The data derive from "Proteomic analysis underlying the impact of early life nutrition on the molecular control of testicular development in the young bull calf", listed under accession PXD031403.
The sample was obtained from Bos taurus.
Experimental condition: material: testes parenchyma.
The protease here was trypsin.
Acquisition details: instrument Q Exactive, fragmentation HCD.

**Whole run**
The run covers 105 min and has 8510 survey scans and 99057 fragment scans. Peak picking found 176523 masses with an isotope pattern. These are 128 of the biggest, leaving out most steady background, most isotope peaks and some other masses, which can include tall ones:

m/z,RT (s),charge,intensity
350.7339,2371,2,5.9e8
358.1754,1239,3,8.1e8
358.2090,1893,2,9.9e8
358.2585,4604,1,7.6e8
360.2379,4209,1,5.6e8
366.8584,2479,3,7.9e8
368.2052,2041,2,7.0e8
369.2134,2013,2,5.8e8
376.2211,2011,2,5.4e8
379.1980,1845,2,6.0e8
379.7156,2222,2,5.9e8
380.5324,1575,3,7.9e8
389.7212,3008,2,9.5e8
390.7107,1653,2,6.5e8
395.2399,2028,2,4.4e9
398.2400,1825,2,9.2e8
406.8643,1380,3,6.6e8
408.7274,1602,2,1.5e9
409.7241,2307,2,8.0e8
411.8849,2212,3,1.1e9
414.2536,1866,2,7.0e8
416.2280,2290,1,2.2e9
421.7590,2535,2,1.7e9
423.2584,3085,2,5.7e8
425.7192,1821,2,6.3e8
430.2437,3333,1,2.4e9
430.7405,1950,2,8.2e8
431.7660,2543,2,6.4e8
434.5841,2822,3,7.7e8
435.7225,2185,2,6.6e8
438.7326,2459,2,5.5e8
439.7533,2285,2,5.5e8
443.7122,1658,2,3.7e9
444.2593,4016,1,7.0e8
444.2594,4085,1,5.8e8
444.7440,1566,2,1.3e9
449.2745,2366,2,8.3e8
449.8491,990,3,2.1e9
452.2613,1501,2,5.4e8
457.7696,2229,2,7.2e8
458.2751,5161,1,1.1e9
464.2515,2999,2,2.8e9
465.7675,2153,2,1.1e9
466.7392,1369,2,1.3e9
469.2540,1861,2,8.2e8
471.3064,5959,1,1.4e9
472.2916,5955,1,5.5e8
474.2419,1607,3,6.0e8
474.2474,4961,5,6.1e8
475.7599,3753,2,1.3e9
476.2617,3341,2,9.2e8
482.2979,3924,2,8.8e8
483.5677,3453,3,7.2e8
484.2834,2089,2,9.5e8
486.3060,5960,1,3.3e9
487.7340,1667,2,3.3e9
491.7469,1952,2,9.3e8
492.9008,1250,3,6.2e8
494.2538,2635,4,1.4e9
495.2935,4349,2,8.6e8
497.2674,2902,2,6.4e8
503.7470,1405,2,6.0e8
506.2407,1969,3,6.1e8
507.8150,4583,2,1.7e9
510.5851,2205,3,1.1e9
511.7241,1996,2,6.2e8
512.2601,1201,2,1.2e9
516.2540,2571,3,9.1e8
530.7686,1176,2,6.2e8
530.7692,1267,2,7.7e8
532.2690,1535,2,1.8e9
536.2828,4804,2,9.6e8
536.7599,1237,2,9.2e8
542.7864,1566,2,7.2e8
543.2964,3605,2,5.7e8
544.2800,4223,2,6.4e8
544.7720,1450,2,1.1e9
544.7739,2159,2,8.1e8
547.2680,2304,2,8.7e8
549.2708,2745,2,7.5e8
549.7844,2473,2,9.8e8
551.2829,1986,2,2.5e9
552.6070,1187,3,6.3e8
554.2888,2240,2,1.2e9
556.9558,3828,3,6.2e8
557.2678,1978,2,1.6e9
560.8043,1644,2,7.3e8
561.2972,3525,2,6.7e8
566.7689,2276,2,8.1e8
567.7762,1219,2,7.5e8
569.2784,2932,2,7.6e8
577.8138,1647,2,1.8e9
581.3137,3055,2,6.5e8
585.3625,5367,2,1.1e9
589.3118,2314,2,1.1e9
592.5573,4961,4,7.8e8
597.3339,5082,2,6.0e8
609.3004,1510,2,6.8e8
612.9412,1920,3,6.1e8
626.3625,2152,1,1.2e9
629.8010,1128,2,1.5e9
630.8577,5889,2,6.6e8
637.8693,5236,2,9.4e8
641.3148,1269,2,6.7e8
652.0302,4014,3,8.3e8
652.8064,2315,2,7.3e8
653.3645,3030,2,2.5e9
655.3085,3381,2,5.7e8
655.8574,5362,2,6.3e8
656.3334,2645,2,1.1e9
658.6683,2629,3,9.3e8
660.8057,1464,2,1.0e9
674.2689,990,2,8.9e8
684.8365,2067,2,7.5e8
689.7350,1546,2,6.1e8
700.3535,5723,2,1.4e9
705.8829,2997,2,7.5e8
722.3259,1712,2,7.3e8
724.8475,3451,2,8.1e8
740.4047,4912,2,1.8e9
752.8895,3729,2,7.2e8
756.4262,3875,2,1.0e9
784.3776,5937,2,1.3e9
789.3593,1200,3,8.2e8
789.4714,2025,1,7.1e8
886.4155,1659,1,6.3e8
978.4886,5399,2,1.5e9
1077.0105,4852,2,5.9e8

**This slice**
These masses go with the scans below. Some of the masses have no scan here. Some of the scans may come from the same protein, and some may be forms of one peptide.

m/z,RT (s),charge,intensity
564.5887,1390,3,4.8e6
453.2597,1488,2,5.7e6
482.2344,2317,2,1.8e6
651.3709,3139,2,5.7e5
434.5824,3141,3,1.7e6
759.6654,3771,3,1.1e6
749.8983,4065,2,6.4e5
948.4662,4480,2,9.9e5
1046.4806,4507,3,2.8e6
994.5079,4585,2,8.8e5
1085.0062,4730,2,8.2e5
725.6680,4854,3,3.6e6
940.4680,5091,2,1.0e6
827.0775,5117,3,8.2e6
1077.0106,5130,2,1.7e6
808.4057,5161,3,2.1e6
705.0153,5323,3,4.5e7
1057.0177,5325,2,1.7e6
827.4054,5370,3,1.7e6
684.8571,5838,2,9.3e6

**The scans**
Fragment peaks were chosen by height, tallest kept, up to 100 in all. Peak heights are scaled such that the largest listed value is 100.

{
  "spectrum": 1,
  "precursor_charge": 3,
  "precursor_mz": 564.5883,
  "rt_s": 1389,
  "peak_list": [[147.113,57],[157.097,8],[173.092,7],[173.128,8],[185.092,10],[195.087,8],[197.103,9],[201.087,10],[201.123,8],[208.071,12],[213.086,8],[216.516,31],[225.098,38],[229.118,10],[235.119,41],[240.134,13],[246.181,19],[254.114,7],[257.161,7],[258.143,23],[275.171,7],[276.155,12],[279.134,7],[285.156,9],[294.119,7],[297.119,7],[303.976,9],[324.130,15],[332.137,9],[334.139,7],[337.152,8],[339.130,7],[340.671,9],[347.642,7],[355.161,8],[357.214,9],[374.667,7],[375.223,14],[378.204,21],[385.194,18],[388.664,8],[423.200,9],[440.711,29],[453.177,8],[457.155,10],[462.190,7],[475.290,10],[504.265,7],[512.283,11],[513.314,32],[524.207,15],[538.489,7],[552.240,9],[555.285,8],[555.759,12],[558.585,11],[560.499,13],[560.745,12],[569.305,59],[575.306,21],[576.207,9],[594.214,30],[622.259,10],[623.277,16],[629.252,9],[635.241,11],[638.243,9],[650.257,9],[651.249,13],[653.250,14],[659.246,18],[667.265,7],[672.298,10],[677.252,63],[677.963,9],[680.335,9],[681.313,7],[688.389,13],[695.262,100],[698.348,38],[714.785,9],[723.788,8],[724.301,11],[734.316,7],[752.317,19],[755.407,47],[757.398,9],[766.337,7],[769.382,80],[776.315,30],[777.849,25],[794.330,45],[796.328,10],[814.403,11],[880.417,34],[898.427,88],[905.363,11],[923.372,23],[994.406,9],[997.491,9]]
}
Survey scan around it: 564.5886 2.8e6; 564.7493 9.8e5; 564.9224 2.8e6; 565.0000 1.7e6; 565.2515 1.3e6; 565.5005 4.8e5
Likeliest peptide: HPDEDTVEAEGHEVK (0.99)
Protein: Protein phosphatase 4 regulatory subunit 2 (PPP4R2, F1N3Z8)
Ions assigned:
147.113	y1
173.092	EA-CO internal
173.128	TV-CO internal
185.092	PD-CO internal
195.087	GH internal
201.087	EA internal
201.123	TV internal
213.086	PD internal
229.118	VE internal
235.119	b2
246.181	y2
285.156	y5^2
324.130	EGH internal
332.137	b3-H2O
339.130	b6-H2O^2
340.671	y6-H2O^2
357.214	y3-H2O
375.223	y3
385.194	y7^2
388.664	b7-H2O^2
423.200	GHEV internal
440.711	y8-H2O^2
457.155	PDED internal
462.190	b8^2
512.283	y4
558.585	p-H2O^3
569.305	y5
576.207	b5-H2O
594.214	b5
667.265	a6
677.252	b6-H2O
680.335	y6-H2O
681.313	y6-NH3
695.262	b6
698.348	y6
714.785	b13-H2O^2
723.788	b13^2
766.337	a7
769.382	y7
776.315	b7-H2O
777.849	y14^2
794.330	b7
880.417	y8-H2O
898.427	y8
905.363	b8-H2O
923.372	b8
994.406	b9
997.491	y9

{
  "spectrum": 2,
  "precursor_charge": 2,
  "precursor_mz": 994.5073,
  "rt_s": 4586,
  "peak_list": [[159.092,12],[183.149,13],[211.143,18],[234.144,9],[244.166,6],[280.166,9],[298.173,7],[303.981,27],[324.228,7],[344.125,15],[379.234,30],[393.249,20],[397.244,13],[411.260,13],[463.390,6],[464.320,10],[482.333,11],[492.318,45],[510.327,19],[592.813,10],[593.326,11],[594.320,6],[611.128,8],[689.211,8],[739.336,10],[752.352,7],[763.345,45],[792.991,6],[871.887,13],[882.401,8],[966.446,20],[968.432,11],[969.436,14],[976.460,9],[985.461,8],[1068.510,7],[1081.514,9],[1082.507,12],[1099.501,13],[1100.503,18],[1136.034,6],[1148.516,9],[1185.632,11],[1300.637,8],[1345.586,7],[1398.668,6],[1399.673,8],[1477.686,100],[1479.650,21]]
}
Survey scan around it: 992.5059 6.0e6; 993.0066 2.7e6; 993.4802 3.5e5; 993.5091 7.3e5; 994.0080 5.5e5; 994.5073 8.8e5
Likeliest peptide: IPLSVPMTTNGLPESTDSK at M+1 (0.90)
Protein: Protein phosphatase 4 regulatory subunit 2 (PPP4R2, F1N3Z8)
Ions assigned:
183.149	a2
211.143	b2
234.144	y2
280.166	PLS-H2O internal
298.173	PLS internal
324.228	b3
393.249	b4-H2O
397.244	PLSV internal
411.260	b4
482.333	a5
492.318	b5-H2O
510.327	b5
739.336	y14^2
763.345	y7
1477.686	y14

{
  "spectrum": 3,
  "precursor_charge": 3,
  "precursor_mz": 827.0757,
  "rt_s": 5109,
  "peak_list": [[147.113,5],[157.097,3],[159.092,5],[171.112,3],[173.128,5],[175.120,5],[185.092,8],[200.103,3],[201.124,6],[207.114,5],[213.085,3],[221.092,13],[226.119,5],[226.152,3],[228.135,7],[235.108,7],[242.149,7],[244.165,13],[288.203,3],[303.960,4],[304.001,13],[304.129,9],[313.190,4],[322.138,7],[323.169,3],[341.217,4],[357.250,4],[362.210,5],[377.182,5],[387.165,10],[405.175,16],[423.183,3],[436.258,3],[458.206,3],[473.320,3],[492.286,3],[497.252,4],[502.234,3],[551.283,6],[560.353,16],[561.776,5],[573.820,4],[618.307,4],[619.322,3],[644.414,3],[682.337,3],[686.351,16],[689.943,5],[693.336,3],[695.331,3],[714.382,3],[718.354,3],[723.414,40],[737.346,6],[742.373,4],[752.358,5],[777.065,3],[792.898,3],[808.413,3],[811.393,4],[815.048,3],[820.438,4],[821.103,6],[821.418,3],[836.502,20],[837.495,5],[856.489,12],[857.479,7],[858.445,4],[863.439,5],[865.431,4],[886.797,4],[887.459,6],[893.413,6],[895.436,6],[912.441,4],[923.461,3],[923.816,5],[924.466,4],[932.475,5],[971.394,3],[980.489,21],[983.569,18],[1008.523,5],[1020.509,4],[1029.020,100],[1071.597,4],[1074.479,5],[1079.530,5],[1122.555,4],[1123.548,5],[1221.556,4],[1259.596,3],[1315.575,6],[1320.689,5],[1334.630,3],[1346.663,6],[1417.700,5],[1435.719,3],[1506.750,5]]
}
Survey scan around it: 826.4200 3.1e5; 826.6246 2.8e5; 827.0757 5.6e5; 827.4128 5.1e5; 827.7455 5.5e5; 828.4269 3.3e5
Likeliest peptide: YGTTPPQLDADSSYFLYSK(cam)LR (0.90)
Protein: Ig-like domain-containing protein (A0A3Q1M3L6)
Ions assigned:
175.120	y1
221.092	b2
226.119	PQ internal
242.149	QL internal
288.203	y2
304.129	b3-H2O
322.138	b3
323.169	PPQ internal
362.210	y5^2
405.175	b4-H2O
423.183	b4
436.258	PPQL internal
473.320	y3
492.286	y7^2
502.234	b5-H2O
551.283	PPQLD internal
560.353	y4
573.820	y8^2
718.354	y11^2
723.414	y5
811.393	y13^2
836.502	y6
858.445	b8
923.461	y15-NH3^2
980.489	y16^2
983.569	y7
1020.509	y17-NH3^2
1029.020	y17^2
1079.530	y18^2
1315.575	b13-H2O
1320.689	y10
1417.700	y11-H2O
1435.719	y11
1506.750	y12

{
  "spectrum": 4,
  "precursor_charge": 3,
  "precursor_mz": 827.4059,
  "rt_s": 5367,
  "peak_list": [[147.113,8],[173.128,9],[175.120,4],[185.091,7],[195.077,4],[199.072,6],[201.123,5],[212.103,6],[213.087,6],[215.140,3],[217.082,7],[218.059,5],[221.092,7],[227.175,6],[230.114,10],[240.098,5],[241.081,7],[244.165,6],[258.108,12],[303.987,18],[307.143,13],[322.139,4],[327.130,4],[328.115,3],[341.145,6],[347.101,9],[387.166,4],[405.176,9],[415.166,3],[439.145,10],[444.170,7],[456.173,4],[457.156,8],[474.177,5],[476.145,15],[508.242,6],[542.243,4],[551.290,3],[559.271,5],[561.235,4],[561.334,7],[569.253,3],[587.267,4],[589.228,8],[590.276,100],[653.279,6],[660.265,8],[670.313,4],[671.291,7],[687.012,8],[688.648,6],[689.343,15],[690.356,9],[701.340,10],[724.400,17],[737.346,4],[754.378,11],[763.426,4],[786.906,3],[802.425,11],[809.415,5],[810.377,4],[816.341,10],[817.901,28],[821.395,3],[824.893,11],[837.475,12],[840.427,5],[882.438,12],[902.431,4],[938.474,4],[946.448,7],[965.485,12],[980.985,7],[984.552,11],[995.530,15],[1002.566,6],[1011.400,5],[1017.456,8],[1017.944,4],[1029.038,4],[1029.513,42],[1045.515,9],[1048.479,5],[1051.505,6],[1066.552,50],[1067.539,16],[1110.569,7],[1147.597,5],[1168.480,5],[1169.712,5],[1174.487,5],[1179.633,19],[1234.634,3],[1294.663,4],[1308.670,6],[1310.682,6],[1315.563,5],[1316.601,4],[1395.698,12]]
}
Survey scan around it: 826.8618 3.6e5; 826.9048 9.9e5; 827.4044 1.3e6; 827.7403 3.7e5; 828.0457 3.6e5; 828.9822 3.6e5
Relative to scan 3, this peptide measures about 0.99 Da heavier. The peaks in common include that scan's b2, b3 and y1. Shifted by that mass, divided by the ion's charge: scan 3's y4 to 561.334, y5 to 724.400, y6 to 837.475, y7 to 984.552, y16^2 to 980.985.
Likeliest peptide: YGTTPPQLDADSSYFLYSK(cm)LR (0.70)
Protein: Ig-like domain-containing protein (A0A3Q1M3L6), if the peptide is right
Ions assigned:
175.120	y1
221.092	b2
322.139	b3
405.176	b4-H2O
561.334	y4
724.400	y5
754.378	y12^2
821.395	p-H2O^3
837.475	y6
840.427	b8-H2O
980.985	y16^2
984.552	y7
1029.513	y17^2
1234.634	y9
1315.563	b13-H2O

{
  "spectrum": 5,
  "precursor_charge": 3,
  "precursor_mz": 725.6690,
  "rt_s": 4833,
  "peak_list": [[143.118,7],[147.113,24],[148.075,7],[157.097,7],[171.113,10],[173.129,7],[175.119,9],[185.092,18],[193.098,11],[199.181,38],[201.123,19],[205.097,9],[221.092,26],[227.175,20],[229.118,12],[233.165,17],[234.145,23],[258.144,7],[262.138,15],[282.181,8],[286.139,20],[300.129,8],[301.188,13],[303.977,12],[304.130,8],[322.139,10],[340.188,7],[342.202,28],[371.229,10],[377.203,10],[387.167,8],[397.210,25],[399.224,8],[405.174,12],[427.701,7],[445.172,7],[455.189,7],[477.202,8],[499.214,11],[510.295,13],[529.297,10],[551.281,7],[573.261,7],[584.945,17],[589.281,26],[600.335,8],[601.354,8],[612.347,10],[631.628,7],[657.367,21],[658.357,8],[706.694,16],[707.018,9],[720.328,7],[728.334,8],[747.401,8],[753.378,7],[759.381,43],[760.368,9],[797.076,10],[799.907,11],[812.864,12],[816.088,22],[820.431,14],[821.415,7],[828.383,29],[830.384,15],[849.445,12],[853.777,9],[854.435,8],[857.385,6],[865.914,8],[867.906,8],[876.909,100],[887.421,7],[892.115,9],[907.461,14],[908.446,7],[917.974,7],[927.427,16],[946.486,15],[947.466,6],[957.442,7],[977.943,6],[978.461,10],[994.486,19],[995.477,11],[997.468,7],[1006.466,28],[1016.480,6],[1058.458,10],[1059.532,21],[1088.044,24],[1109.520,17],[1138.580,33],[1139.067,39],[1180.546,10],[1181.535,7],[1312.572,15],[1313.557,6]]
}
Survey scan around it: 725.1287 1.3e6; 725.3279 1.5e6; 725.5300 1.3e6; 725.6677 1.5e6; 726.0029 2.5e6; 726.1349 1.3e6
Relative to scan 3, this peptide measures about 304.22 Da lighter. The peaks in common include that scan's b2 and b3. Shifted by that mass, divided by the ion's charge: scan 3's y16^2 to 828.383 (y14^2 here), y17^2 to 876.909 (y15^2 here), y18^2 to 927.427 (y16^2 here).
Likeliest peptide: YGTTPPQLDADSSYFLYSK plus a sodium ion in place of a proton (+21.982 Da), site not determined (0.90)
Protein: Ig-like domain-containing protein (A0A3Q1M3L6)
Ions assigned:
147.113	y1
193.098	a2
221.092	b2
234.145	y2
304.130	b3-H2O
322.139	b3
397.210	y3
405.174	b4-H2O
510.295	y4
573.261	PPQLD(na) internal
657.367	y5
728.334	b7-NH3
820.431	y6
828.383	y14^2
867.906	y15-H2O^2
876.909	y15^2
907.461	y7
927.427	y16^2
977.943	y17^2
994.486	y8
997.468	y18-H2O^2
1006.466	y18^2
1109.520	y9
1180.546	y10

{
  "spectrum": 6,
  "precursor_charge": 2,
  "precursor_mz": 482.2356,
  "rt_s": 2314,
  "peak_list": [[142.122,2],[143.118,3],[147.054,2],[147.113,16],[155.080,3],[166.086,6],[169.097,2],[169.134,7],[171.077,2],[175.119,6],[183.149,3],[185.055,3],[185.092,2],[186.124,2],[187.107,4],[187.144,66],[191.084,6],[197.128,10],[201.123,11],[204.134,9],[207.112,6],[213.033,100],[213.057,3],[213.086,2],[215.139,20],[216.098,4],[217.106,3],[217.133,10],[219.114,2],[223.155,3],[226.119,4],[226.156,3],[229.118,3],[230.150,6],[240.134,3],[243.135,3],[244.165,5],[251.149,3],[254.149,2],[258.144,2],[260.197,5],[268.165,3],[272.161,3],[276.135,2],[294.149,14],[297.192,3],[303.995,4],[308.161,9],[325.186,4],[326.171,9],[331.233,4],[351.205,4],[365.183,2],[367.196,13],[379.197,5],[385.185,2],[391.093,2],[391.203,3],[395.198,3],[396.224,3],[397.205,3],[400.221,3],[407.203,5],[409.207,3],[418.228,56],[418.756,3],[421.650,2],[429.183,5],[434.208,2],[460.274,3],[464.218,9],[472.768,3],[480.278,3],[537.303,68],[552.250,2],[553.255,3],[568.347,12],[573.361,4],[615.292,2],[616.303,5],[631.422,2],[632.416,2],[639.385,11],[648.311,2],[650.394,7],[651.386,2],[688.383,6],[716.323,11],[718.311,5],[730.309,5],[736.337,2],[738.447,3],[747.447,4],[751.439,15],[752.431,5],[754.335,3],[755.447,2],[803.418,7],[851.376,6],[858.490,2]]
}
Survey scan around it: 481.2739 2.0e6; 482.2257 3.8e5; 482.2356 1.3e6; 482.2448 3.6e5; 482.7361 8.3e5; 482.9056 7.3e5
Likeliest peptide: no reliable match
Part of the spectrum fits: C(cam)DDLEALK, charge 2, m/z 482.22; its peaks: y1 147.113, y2 260.197, y3 331.233, b3 391.093, y4 460.274, y5 573.361, y6 688.383, y7 803.418

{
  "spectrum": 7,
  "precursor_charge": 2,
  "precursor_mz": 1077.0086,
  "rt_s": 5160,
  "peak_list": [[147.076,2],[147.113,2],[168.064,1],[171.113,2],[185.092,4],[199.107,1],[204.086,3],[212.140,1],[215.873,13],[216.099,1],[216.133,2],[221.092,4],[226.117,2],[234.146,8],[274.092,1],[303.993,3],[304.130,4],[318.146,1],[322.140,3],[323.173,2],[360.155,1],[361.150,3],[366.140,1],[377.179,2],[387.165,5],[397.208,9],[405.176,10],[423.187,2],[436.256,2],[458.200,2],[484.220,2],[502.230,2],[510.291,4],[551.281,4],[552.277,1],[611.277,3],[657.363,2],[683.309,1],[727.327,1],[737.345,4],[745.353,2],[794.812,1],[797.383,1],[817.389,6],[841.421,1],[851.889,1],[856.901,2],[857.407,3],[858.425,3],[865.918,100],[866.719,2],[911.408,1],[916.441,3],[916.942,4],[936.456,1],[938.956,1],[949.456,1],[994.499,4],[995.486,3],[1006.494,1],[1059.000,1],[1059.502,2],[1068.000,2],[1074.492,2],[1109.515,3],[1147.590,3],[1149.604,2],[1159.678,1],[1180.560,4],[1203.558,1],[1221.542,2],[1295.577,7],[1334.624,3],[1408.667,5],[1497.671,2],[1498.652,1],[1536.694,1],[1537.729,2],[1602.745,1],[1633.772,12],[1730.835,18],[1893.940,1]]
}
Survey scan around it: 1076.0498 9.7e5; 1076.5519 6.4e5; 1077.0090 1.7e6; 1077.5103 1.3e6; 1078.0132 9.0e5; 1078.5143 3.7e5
Relative to scan 5, this peptide measures about 21.98 Da lighter. Recurring here: that scan's y1, y2, y3, y4, y5, y8, y9 and y10. Moved by the same mass, divided by the ion's charge: scan 5's y14^2 to 817.389, y15^2 to 865.918, y16^2 to 916.441, y18^2 to 995.486.
Likeliest peptide: YGTTPPQLDADSSYFLYSK (0.99)
Protein: Ig-like domain-containing protein (A0A3Q1M3L6)
Ions assigned:
147.113	y1
171.113	TP-CO internal
199.107	TP internal
216.133	y2-H2O
221.092	b2
226.117	PQ internal
234.146	y2
304.130	b3-H2O
322.140	b3
323.173	PPQ internal
397.208	y3
405.176	b4-H2O
423.187	b4
436.256	PPQL internal
502.230	b5-H2O
510.291	y4
551.281	PPQLD internal
657.363	y5
745.353	b7
817.389	y14^2
841.421	b8-NH3
856.901	y15-H2O^2
857.407	y15-NH3^2
858.425	b8
865.918	y15^2
916.441	y16^2
916.942	y16^2 isotope
994.499	y8
995.486	y18^2
1068.000	p-H2O^2
1109.515	y9
1180.560	y10
1295.577	y11
1408.667	y12
1633.772	y14
1730.835	y15

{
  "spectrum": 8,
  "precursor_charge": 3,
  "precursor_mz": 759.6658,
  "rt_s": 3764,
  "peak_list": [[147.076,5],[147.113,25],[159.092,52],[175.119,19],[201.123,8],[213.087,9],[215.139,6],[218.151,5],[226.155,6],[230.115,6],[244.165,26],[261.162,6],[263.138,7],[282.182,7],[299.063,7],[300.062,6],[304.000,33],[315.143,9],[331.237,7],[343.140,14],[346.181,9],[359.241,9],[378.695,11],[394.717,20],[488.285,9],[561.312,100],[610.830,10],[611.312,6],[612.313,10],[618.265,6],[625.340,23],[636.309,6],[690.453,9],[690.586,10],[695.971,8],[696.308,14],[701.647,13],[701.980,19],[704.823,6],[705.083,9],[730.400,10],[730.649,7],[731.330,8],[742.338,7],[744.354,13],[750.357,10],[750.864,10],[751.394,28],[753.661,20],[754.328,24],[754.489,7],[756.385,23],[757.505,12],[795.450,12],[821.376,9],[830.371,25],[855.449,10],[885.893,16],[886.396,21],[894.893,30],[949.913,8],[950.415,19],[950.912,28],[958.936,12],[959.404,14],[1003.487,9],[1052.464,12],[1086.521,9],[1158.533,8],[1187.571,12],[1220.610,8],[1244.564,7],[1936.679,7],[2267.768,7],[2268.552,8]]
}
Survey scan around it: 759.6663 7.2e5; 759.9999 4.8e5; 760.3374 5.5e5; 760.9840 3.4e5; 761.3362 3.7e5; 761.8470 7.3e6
Likeliest peptide: SSWQEGDHYTC(cam)AVMHEALR (0.99)
Protein: a variant or close relative of Ig-like domain-containing protein (A0A3Q1M3L6)
Ions assigned:
147.076	a2
159.092	imm W
175.119	y1
343.140	b3-H2O
359.241	y3
378.695	y6^2
488.285	y4
625.340	y5
701.647	y17^3
701.980	y17^3 isotope
744.354	y12^2
753.661	p-H2O^3
756.385	y6
821.376	y14-H2O^2
830.371	y14^2
855.449	y7
885.893	y15-H2O^2
886.396	y15-NH3^2
894.893	y15^2
949.913	y16-H2O^2
950.415	y16-NH3^2
950.912	y16-NH3^2 isotope
958.936	y16^2
1086.521	y9
1187.571	y10

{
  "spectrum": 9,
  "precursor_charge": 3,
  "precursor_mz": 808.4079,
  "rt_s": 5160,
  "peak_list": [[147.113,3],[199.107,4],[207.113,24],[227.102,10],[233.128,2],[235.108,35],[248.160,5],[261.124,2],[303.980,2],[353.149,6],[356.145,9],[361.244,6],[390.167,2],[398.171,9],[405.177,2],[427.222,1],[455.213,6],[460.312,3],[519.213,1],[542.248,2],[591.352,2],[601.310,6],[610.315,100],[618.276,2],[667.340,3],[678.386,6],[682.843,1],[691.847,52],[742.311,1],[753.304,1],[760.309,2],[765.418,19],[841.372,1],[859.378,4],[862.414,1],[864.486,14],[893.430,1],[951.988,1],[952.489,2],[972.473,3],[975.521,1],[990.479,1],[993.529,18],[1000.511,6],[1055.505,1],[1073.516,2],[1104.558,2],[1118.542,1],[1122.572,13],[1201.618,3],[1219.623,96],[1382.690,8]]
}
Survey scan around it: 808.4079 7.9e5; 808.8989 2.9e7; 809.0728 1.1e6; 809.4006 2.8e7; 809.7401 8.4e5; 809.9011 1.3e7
Likeliest peptide: PEHLQGGRSPSM(ox)HEVSYLVAGR (0.85)
Ions assigned:
199.107	a2
227.102	b2
678.386	y6
765.418	y7
864.486	y8
975.521	y9-H2O
993.529	y9

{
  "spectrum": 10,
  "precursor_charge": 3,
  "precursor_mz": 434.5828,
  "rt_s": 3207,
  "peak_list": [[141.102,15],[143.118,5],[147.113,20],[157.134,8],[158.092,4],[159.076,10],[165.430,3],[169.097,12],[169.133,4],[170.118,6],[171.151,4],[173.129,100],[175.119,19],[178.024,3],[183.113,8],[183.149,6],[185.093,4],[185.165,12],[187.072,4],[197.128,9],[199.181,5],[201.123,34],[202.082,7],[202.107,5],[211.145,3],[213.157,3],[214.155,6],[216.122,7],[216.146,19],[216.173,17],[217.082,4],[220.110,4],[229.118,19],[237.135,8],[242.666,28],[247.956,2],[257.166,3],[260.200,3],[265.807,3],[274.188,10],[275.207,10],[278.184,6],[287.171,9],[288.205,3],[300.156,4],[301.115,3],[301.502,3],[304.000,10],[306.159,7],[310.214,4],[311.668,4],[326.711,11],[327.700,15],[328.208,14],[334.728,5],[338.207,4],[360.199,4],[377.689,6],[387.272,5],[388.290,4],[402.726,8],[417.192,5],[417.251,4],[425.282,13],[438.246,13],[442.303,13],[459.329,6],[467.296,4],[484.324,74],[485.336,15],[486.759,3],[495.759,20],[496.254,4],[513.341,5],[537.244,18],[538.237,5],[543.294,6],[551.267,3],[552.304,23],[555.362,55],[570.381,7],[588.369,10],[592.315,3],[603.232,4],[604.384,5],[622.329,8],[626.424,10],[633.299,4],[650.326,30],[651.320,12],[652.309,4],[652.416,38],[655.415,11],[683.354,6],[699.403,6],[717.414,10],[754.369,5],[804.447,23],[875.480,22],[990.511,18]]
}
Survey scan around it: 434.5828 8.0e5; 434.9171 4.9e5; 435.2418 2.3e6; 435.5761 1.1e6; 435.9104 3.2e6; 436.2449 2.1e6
Likeliest peptide: VHNEGLPAPIVR (0.99)
Protein: Ig-like domain-containing protein (A0A3Q1M3L6)
Ions assigned:
158.092	y1-NH3
175.119	y1
237.135	b2
242.666	y4^2
274.188	y2
278.184	y5^2
300.156	EGL internal
301.115	NEG internal
310.214	PIV internal
326.711	y6^2
387.272	y3
467.296	y4-NH3
484.324	y4
537.244	b5
555.362	y5
622.329	a6
633.299	b6-NH3
650.326	b6
652.416	y6
Likely interfering peptide: SLLDASEEAIKK, charge 3, m/z 435.24; its peaks: y1 147.113, b2 201.123, y2 275.207, y3 388.290, y4 459.329, y5 588.369, y6 717.414, y7 804.447, y8 875.480, y9 990.511

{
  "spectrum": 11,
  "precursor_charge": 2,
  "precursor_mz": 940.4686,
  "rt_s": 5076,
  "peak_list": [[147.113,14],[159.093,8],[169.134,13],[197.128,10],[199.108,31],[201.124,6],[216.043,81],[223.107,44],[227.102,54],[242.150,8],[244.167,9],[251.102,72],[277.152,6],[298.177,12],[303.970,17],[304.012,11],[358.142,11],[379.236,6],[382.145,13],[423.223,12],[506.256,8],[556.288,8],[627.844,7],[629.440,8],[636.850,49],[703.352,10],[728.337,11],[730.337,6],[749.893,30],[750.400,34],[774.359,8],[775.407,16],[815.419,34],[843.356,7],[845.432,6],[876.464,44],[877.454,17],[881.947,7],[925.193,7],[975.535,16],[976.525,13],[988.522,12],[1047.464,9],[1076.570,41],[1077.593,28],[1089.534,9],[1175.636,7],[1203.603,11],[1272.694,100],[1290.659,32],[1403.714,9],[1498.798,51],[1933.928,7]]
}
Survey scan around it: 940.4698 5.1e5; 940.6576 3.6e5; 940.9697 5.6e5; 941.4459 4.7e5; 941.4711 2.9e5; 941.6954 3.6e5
Likeliest peptide: SYMPEPVTVTWNSGALK (0.99)
Protein: Ig-like domain-containing protein (A0A3Q1M3L6)
Ions assigned:
147.113	y1
159.093	imm W
169.134	PV-CO internal
197.128	PV internal
199.108	PE-CO internal
201.124	VT internal
223.107	a2
227.102	PE internal
242.150	GAL internal
251.102	b2
298.177	PVT internal
358.142	MPE internal
382.145	b3
423.223	PEPV internal
627.844	y12-H2O^2
636.850	y12^2
749.893	y14^2
750.400	y14^2 isotope
775.407	y7
815.419	y15^2
876.464	y8
975.535	y9
1076.570	y10
1175.636	y11
1272.694	y12
1498.798	y14

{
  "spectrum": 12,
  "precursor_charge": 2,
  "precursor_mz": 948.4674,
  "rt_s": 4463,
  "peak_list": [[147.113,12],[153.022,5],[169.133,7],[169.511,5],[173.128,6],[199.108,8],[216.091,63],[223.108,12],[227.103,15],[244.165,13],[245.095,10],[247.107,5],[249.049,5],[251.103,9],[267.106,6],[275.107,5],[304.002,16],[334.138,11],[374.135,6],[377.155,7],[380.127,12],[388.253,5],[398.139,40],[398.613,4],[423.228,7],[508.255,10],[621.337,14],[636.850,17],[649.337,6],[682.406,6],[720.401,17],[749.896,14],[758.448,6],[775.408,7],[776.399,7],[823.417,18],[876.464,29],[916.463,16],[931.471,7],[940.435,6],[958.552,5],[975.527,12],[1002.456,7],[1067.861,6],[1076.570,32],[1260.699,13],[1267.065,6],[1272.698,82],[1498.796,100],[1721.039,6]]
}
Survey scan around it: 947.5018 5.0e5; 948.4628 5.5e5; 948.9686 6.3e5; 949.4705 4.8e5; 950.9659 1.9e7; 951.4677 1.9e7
Against scan 11, the neutral mass is about 16.00 Da heavier. The peaks in common include that scan's y7, y8, y9, y10, y12, y12^2, y14 and y14^2. Shifted by that mass, divided by the ion's charge: that scan's b3 to 398.139, y15^2 to 823.417.
Likeliest peptide: SYM(ox)PEPVTVTWNSGALK (0.99)
Protein: Ig-like domain-containing protein (A0A3Q1M3L6)
Ions assigned:
147.113	y1
199.108	PE-CO internal
223.108	a2
227.103	PE internal
245.095	M(ox)P internal
251.103	b2
334.138	b3-CH4SO
374.135	M(ox)PE internal
380.127	b3-H2O
388.253	y4
398.139	b3
636.850	y12^2
749.896	y14^2
775.408	y7
823.417	y15^2
876.464	y8
916.463	p-CH4SO^2
975.527	y9
1002.456	b9-H2O
1076.570	y10
1272.698	y12
1498.796	y14

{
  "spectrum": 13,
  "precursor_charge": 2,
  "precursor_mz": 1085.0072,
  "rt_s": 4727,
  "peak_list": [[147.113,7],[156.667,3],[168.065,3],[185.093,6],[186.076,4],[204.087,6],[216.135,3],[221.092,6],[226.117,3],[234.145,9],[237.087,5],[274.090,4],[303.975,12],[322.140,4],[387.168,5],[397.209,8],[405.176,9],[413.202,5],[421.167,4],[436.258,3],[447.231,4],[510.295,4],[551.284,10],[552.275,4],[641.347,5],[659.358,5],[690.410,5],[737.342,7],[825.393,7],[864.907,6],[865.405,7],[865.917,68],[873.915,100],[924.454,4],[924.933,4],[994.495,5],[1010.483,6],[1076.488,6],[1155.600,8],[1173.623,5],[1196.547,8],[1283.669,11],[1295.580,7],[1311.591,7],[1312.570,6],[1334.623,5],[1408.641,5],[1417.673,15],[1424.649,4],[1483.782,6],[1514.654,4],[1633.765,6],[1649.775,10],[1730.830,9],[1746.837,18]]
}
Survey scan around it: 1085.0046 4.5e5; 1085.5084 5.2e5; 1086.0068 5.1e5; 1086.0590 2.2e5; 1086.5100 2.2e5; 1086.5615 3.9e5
Likeliest peptide: not identified

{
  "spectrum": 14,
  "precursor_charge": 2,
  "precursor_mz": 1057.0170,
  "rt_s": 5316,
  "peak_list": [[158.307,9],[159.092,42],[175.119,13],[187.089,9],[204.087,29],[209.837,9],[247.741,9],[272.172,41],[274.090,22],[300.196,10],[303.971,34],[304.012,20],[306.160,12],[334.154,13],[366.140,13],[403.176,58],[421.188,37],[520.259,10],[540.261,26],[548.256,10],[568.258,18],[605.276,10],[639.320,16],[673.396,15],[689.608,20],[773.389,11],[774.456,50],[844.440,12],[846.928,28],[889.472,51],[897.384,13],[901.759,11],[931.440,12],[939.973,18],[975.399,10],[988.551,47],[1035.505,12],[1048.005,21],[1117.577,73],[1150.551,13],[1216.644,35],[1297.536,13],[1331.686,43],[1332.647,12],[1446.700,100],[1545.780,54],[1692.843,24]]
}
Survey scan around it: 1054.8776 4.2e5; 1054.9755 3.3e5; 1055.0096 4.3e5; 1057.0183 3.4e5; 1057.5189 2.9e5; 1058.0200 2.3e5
Likeliest peptide: FSWFVDDVEVN(deam)TATTKPR (0.99)
Protein: Ig-like domain-containing protein (A0A3Q1M3L6)
Ions assigned:
159.092	imm W
175.119	y1
272.172	y2
306.160	WF-CO internal
334.154	WF internal
403.176	b3-H2O
421.188	b3
520.259	SWFV internal
540.261	a4
548.256	WFVD internal
568.258	b4
673.396	y6
773.389	y14^2
774.456	y7
846.928	y15^2
889.472	y8
897.384	b7
931.440	y16-NH3^2
939.973	y16^2
988.551	y9
1048.005	p-H2O^2
1117.577	y10
1216.644	y11
1331.686	y12
1446.700	y13
1545.780	y14
1692.843	y15

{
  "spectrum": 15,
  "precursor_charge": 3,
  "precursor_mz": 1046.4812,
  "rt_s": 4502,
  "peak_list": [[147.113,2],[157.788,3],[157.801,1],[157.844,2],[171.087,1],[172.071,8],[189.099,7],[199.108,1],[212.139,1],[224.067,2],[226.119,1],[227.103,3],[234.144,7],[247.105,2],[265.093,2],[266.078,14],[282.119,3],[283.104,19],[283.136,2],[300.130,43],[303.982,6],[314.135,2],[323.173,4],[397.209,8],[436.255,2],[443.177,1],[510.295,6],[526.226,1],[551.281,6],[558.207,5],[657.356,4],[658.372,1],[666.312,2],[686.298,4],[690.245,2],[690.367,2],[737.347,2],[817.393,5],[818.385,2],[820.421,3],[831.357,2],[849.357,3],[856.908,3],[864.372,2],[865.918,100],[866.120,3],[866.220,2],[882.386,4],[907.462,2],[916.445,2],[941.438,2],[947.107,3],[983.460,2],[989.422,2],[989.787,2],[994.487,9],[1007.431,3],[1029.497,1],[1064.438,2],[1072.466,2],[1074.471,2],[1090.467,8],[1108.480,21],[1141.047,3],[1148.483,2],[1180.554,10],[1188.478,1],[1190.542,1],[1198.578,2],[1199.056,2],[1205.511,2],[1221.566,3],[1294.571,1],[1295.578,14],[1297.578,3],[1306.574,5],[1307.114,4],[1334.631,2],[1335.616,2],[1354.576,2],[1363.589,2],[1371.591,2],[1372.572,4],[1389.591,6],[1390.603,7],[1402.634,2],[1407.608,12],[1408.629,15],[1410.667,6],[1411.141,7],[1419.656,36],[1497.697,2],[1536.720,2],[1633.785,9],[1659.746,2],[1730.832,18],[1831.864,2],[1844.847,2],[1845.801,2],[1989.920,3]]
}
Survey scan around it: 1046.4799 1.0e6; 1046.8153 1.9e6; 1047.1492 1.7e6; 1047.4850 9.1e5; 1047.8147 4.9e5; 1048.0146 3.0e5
Against scan 7, this peptide measures about 984.42 Da heavier. Shared peaks include that scan's y8, y10, y11, y14, y14^2, y15, y15^2 and y16^2. Moved by the same mass: that scan's b2 to 1205.511 (b11 here), b3 to 1306.574 (b12 here), b4 to 1407.608 (b13 here).
Likeliest peptide: NGQPESEDKYGTTPPQLDADSSYFLYSK (0.99)
Protein: Ig-like domain-containing protein (A0A3Q1M3L6)
Ions assigned:
147.113	y1
172.071	b2
199.108	y3^2
226.119	QP internal
227.103	PE internal
234.144	y2
282.119	b3-H2O
283.104	b3-NH3
300.130	b3
314.135	PES internal
323.173	PPQ internal
397.209	y3
436.255	PPQL internal
443.177	PESE internal
510.295	y4
526.226	b5
551.281	PPQLD internal
558.207	PESED internal
657.356	y5
686.298	PESEDK internal
817.393	y14^2
820.421	y6
856.908	y15-H2O^2
865.918	y15^2
907.462	y7
916.445	y16^2
994.487	y8
1072.466	b20^2
1141.047	y20^2
1148.483	b10
1180.554	y10
1188.478	b11-NH3
1198.578	y21^2
1205.511	b11
1295.578	y11
1297.578	y23-H2O^2
1306.574	b12
1389.591	b13-H2O
1390.603	b13-NH3
1407.608	b13
1410.667	y25-H2O^2
1411.141	y25-NH3^2
1419.656	y25^2
1536.720	y13
1633.785	y14
1730.832	y15
1831.864	y16
1989.920	y18

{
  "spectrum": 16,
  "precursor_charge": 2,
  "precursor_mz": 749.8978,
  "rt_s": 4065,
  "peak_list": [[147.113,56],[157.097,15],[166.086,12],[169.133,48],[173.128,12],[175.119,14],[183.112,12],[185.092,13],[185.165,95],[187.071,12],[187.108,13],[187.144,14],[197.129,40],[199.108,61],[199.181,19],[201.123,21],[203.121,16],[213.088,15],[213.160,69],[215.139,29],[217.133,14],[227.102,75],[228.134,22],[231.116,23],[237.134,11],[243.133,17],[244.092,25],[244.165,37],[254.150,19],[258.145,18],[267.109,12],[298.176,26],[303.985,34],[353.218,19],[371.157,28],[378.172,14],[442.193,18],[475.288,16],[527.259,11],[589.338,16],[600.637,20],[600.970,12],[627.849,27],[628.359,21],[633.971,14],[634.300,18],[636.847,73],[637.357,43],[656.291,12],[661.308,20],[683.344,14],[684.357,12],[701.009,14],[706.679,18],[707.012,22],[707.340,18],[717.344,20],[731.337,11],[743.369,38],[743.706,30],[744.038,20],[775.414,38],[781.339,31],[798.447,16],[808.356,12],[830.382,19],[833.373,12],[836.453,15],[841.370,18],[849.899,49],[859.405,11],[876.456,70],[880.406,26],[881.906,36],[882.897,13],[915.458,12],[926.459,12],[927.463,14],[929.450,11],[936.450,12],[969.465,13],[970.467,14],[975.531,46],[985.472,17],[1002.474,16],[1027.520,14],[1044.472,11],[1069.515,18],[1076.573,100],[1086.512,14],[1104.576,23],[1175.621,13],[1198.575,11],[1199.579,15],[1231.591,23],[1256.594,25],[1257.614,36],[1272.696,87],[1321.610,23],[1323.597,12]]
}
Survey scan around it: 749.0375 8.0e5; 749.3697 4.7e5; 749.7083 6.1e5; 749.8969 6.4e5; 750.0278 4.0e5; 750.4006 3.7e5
Against scan 11, this peptide measures about 381.14 Da lighter. Recurring here: that scan's y1, y7, y8, y9, y10, y12 and y12^2.
Likeliest peptide: PEPVTVTWNSGALK (0.99)
Protein: Ig-like domain-containing protein (A0A3Q1M3L6)
Ions assigned:
147.113	y1
199.108	a2
227.102	b2
298.176	PVT internal
475.288	y5
627.849	y12-H2O^2
636.847	y12^2
775.414	y7
876.456	y8
975.531	y9
1076.573	y10
1272.696	y12

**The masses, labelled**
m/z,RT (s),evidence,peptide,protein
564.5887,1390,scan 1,HPDEDTVEAEGHEVK,PPP4R2
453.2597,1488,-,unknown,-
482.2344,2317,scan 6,unknown,-
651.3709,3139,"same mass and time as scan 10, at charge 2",VHNEGLPAPIVR,Ig-like domain-containing protein (A0A3Q1M3L6)
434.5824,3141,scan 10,VHNEGLPAPIVR,Ig-like domain-containing protein (A0A3Q1M3L6)
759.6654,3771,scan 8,SSWQEGDHYTC(cam)AVMHEALR,a variant or close relative of Ig-like domain-containing protein (A0A3Q1M3L6)
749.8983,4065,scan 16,PEPVTVTWNSGALK,Ig-like domain-containing protein (A0A3Q1M3L6)
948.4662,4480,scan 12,SYM(ox)PEPVTVTWNSGALK,Ig-like domain-containing protein (A0A3Q1M3L6)
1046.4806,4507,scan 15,NGQPESEDKYGTTPPQLDADSSYFLYSK,Ig-like domain-containing protein (A0A3Q1M3L6)
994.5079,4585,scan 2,IPLSVPMTTNGLPESTDSK at M+1,PPP4R2
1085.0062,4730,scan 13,unknown,-
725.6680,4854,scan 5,YGTTPPQLDADSSYFLYSK with a sodium ion in place of a proton (+21.982 Da); the site is not settled,Ig-like domain-containing protein (A0A3Q1M3L6)
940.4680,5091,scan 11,SYMPEPVTVTWNSGALK,Ig-like domain-containing protein (A0A3Q1M3L6)
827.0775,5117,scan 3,YGTTPPQLDADSSYFLYSK(cam)LR,Ig-like domain-containing protein (A0A3Q1M3L6)
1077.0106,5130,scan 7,YGTTPPQLDADSSYFLYSK,Ig-like domain-containing protein (A0A3Q1M3L6)
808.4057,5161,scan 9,PEHLQGGRSPSM(ox)HEVSYLVAGR,-
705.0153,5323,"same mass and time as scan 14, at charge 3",FSWFVDDVEVN(deam)TATTKPR,Ig-like domain-containing protein (A0A3Q1M3L6)
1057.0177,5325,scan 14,FSWFVDDVEVN(deam)TATTKPR,Ig-like domain-containing protein (A0A3Q1M3L6)
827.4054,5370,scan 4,YGTTPPQLDADSSYFLYSK(cm)LR (uncertain),"Ig-like domain-containing protein (A0A3Q1M3L6), if the peptide is right"
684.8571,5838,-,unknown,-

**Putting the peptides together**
- Scans 1 and 2: 2 peptides of Protein phosphatase 4 regulatory subunit 2 (PPP4R2, F1N3Z8). These scans cover residues 217-235 and 265-279 of its 447 residues.
- Scans 3, 5, 7, 8, 10, 11, 12, 14, 15 and 16: 8 peptides of Ig-like domain-containing protein (A0A3Q1M3L6) or of its close relatives. Scan 4 may belong here too.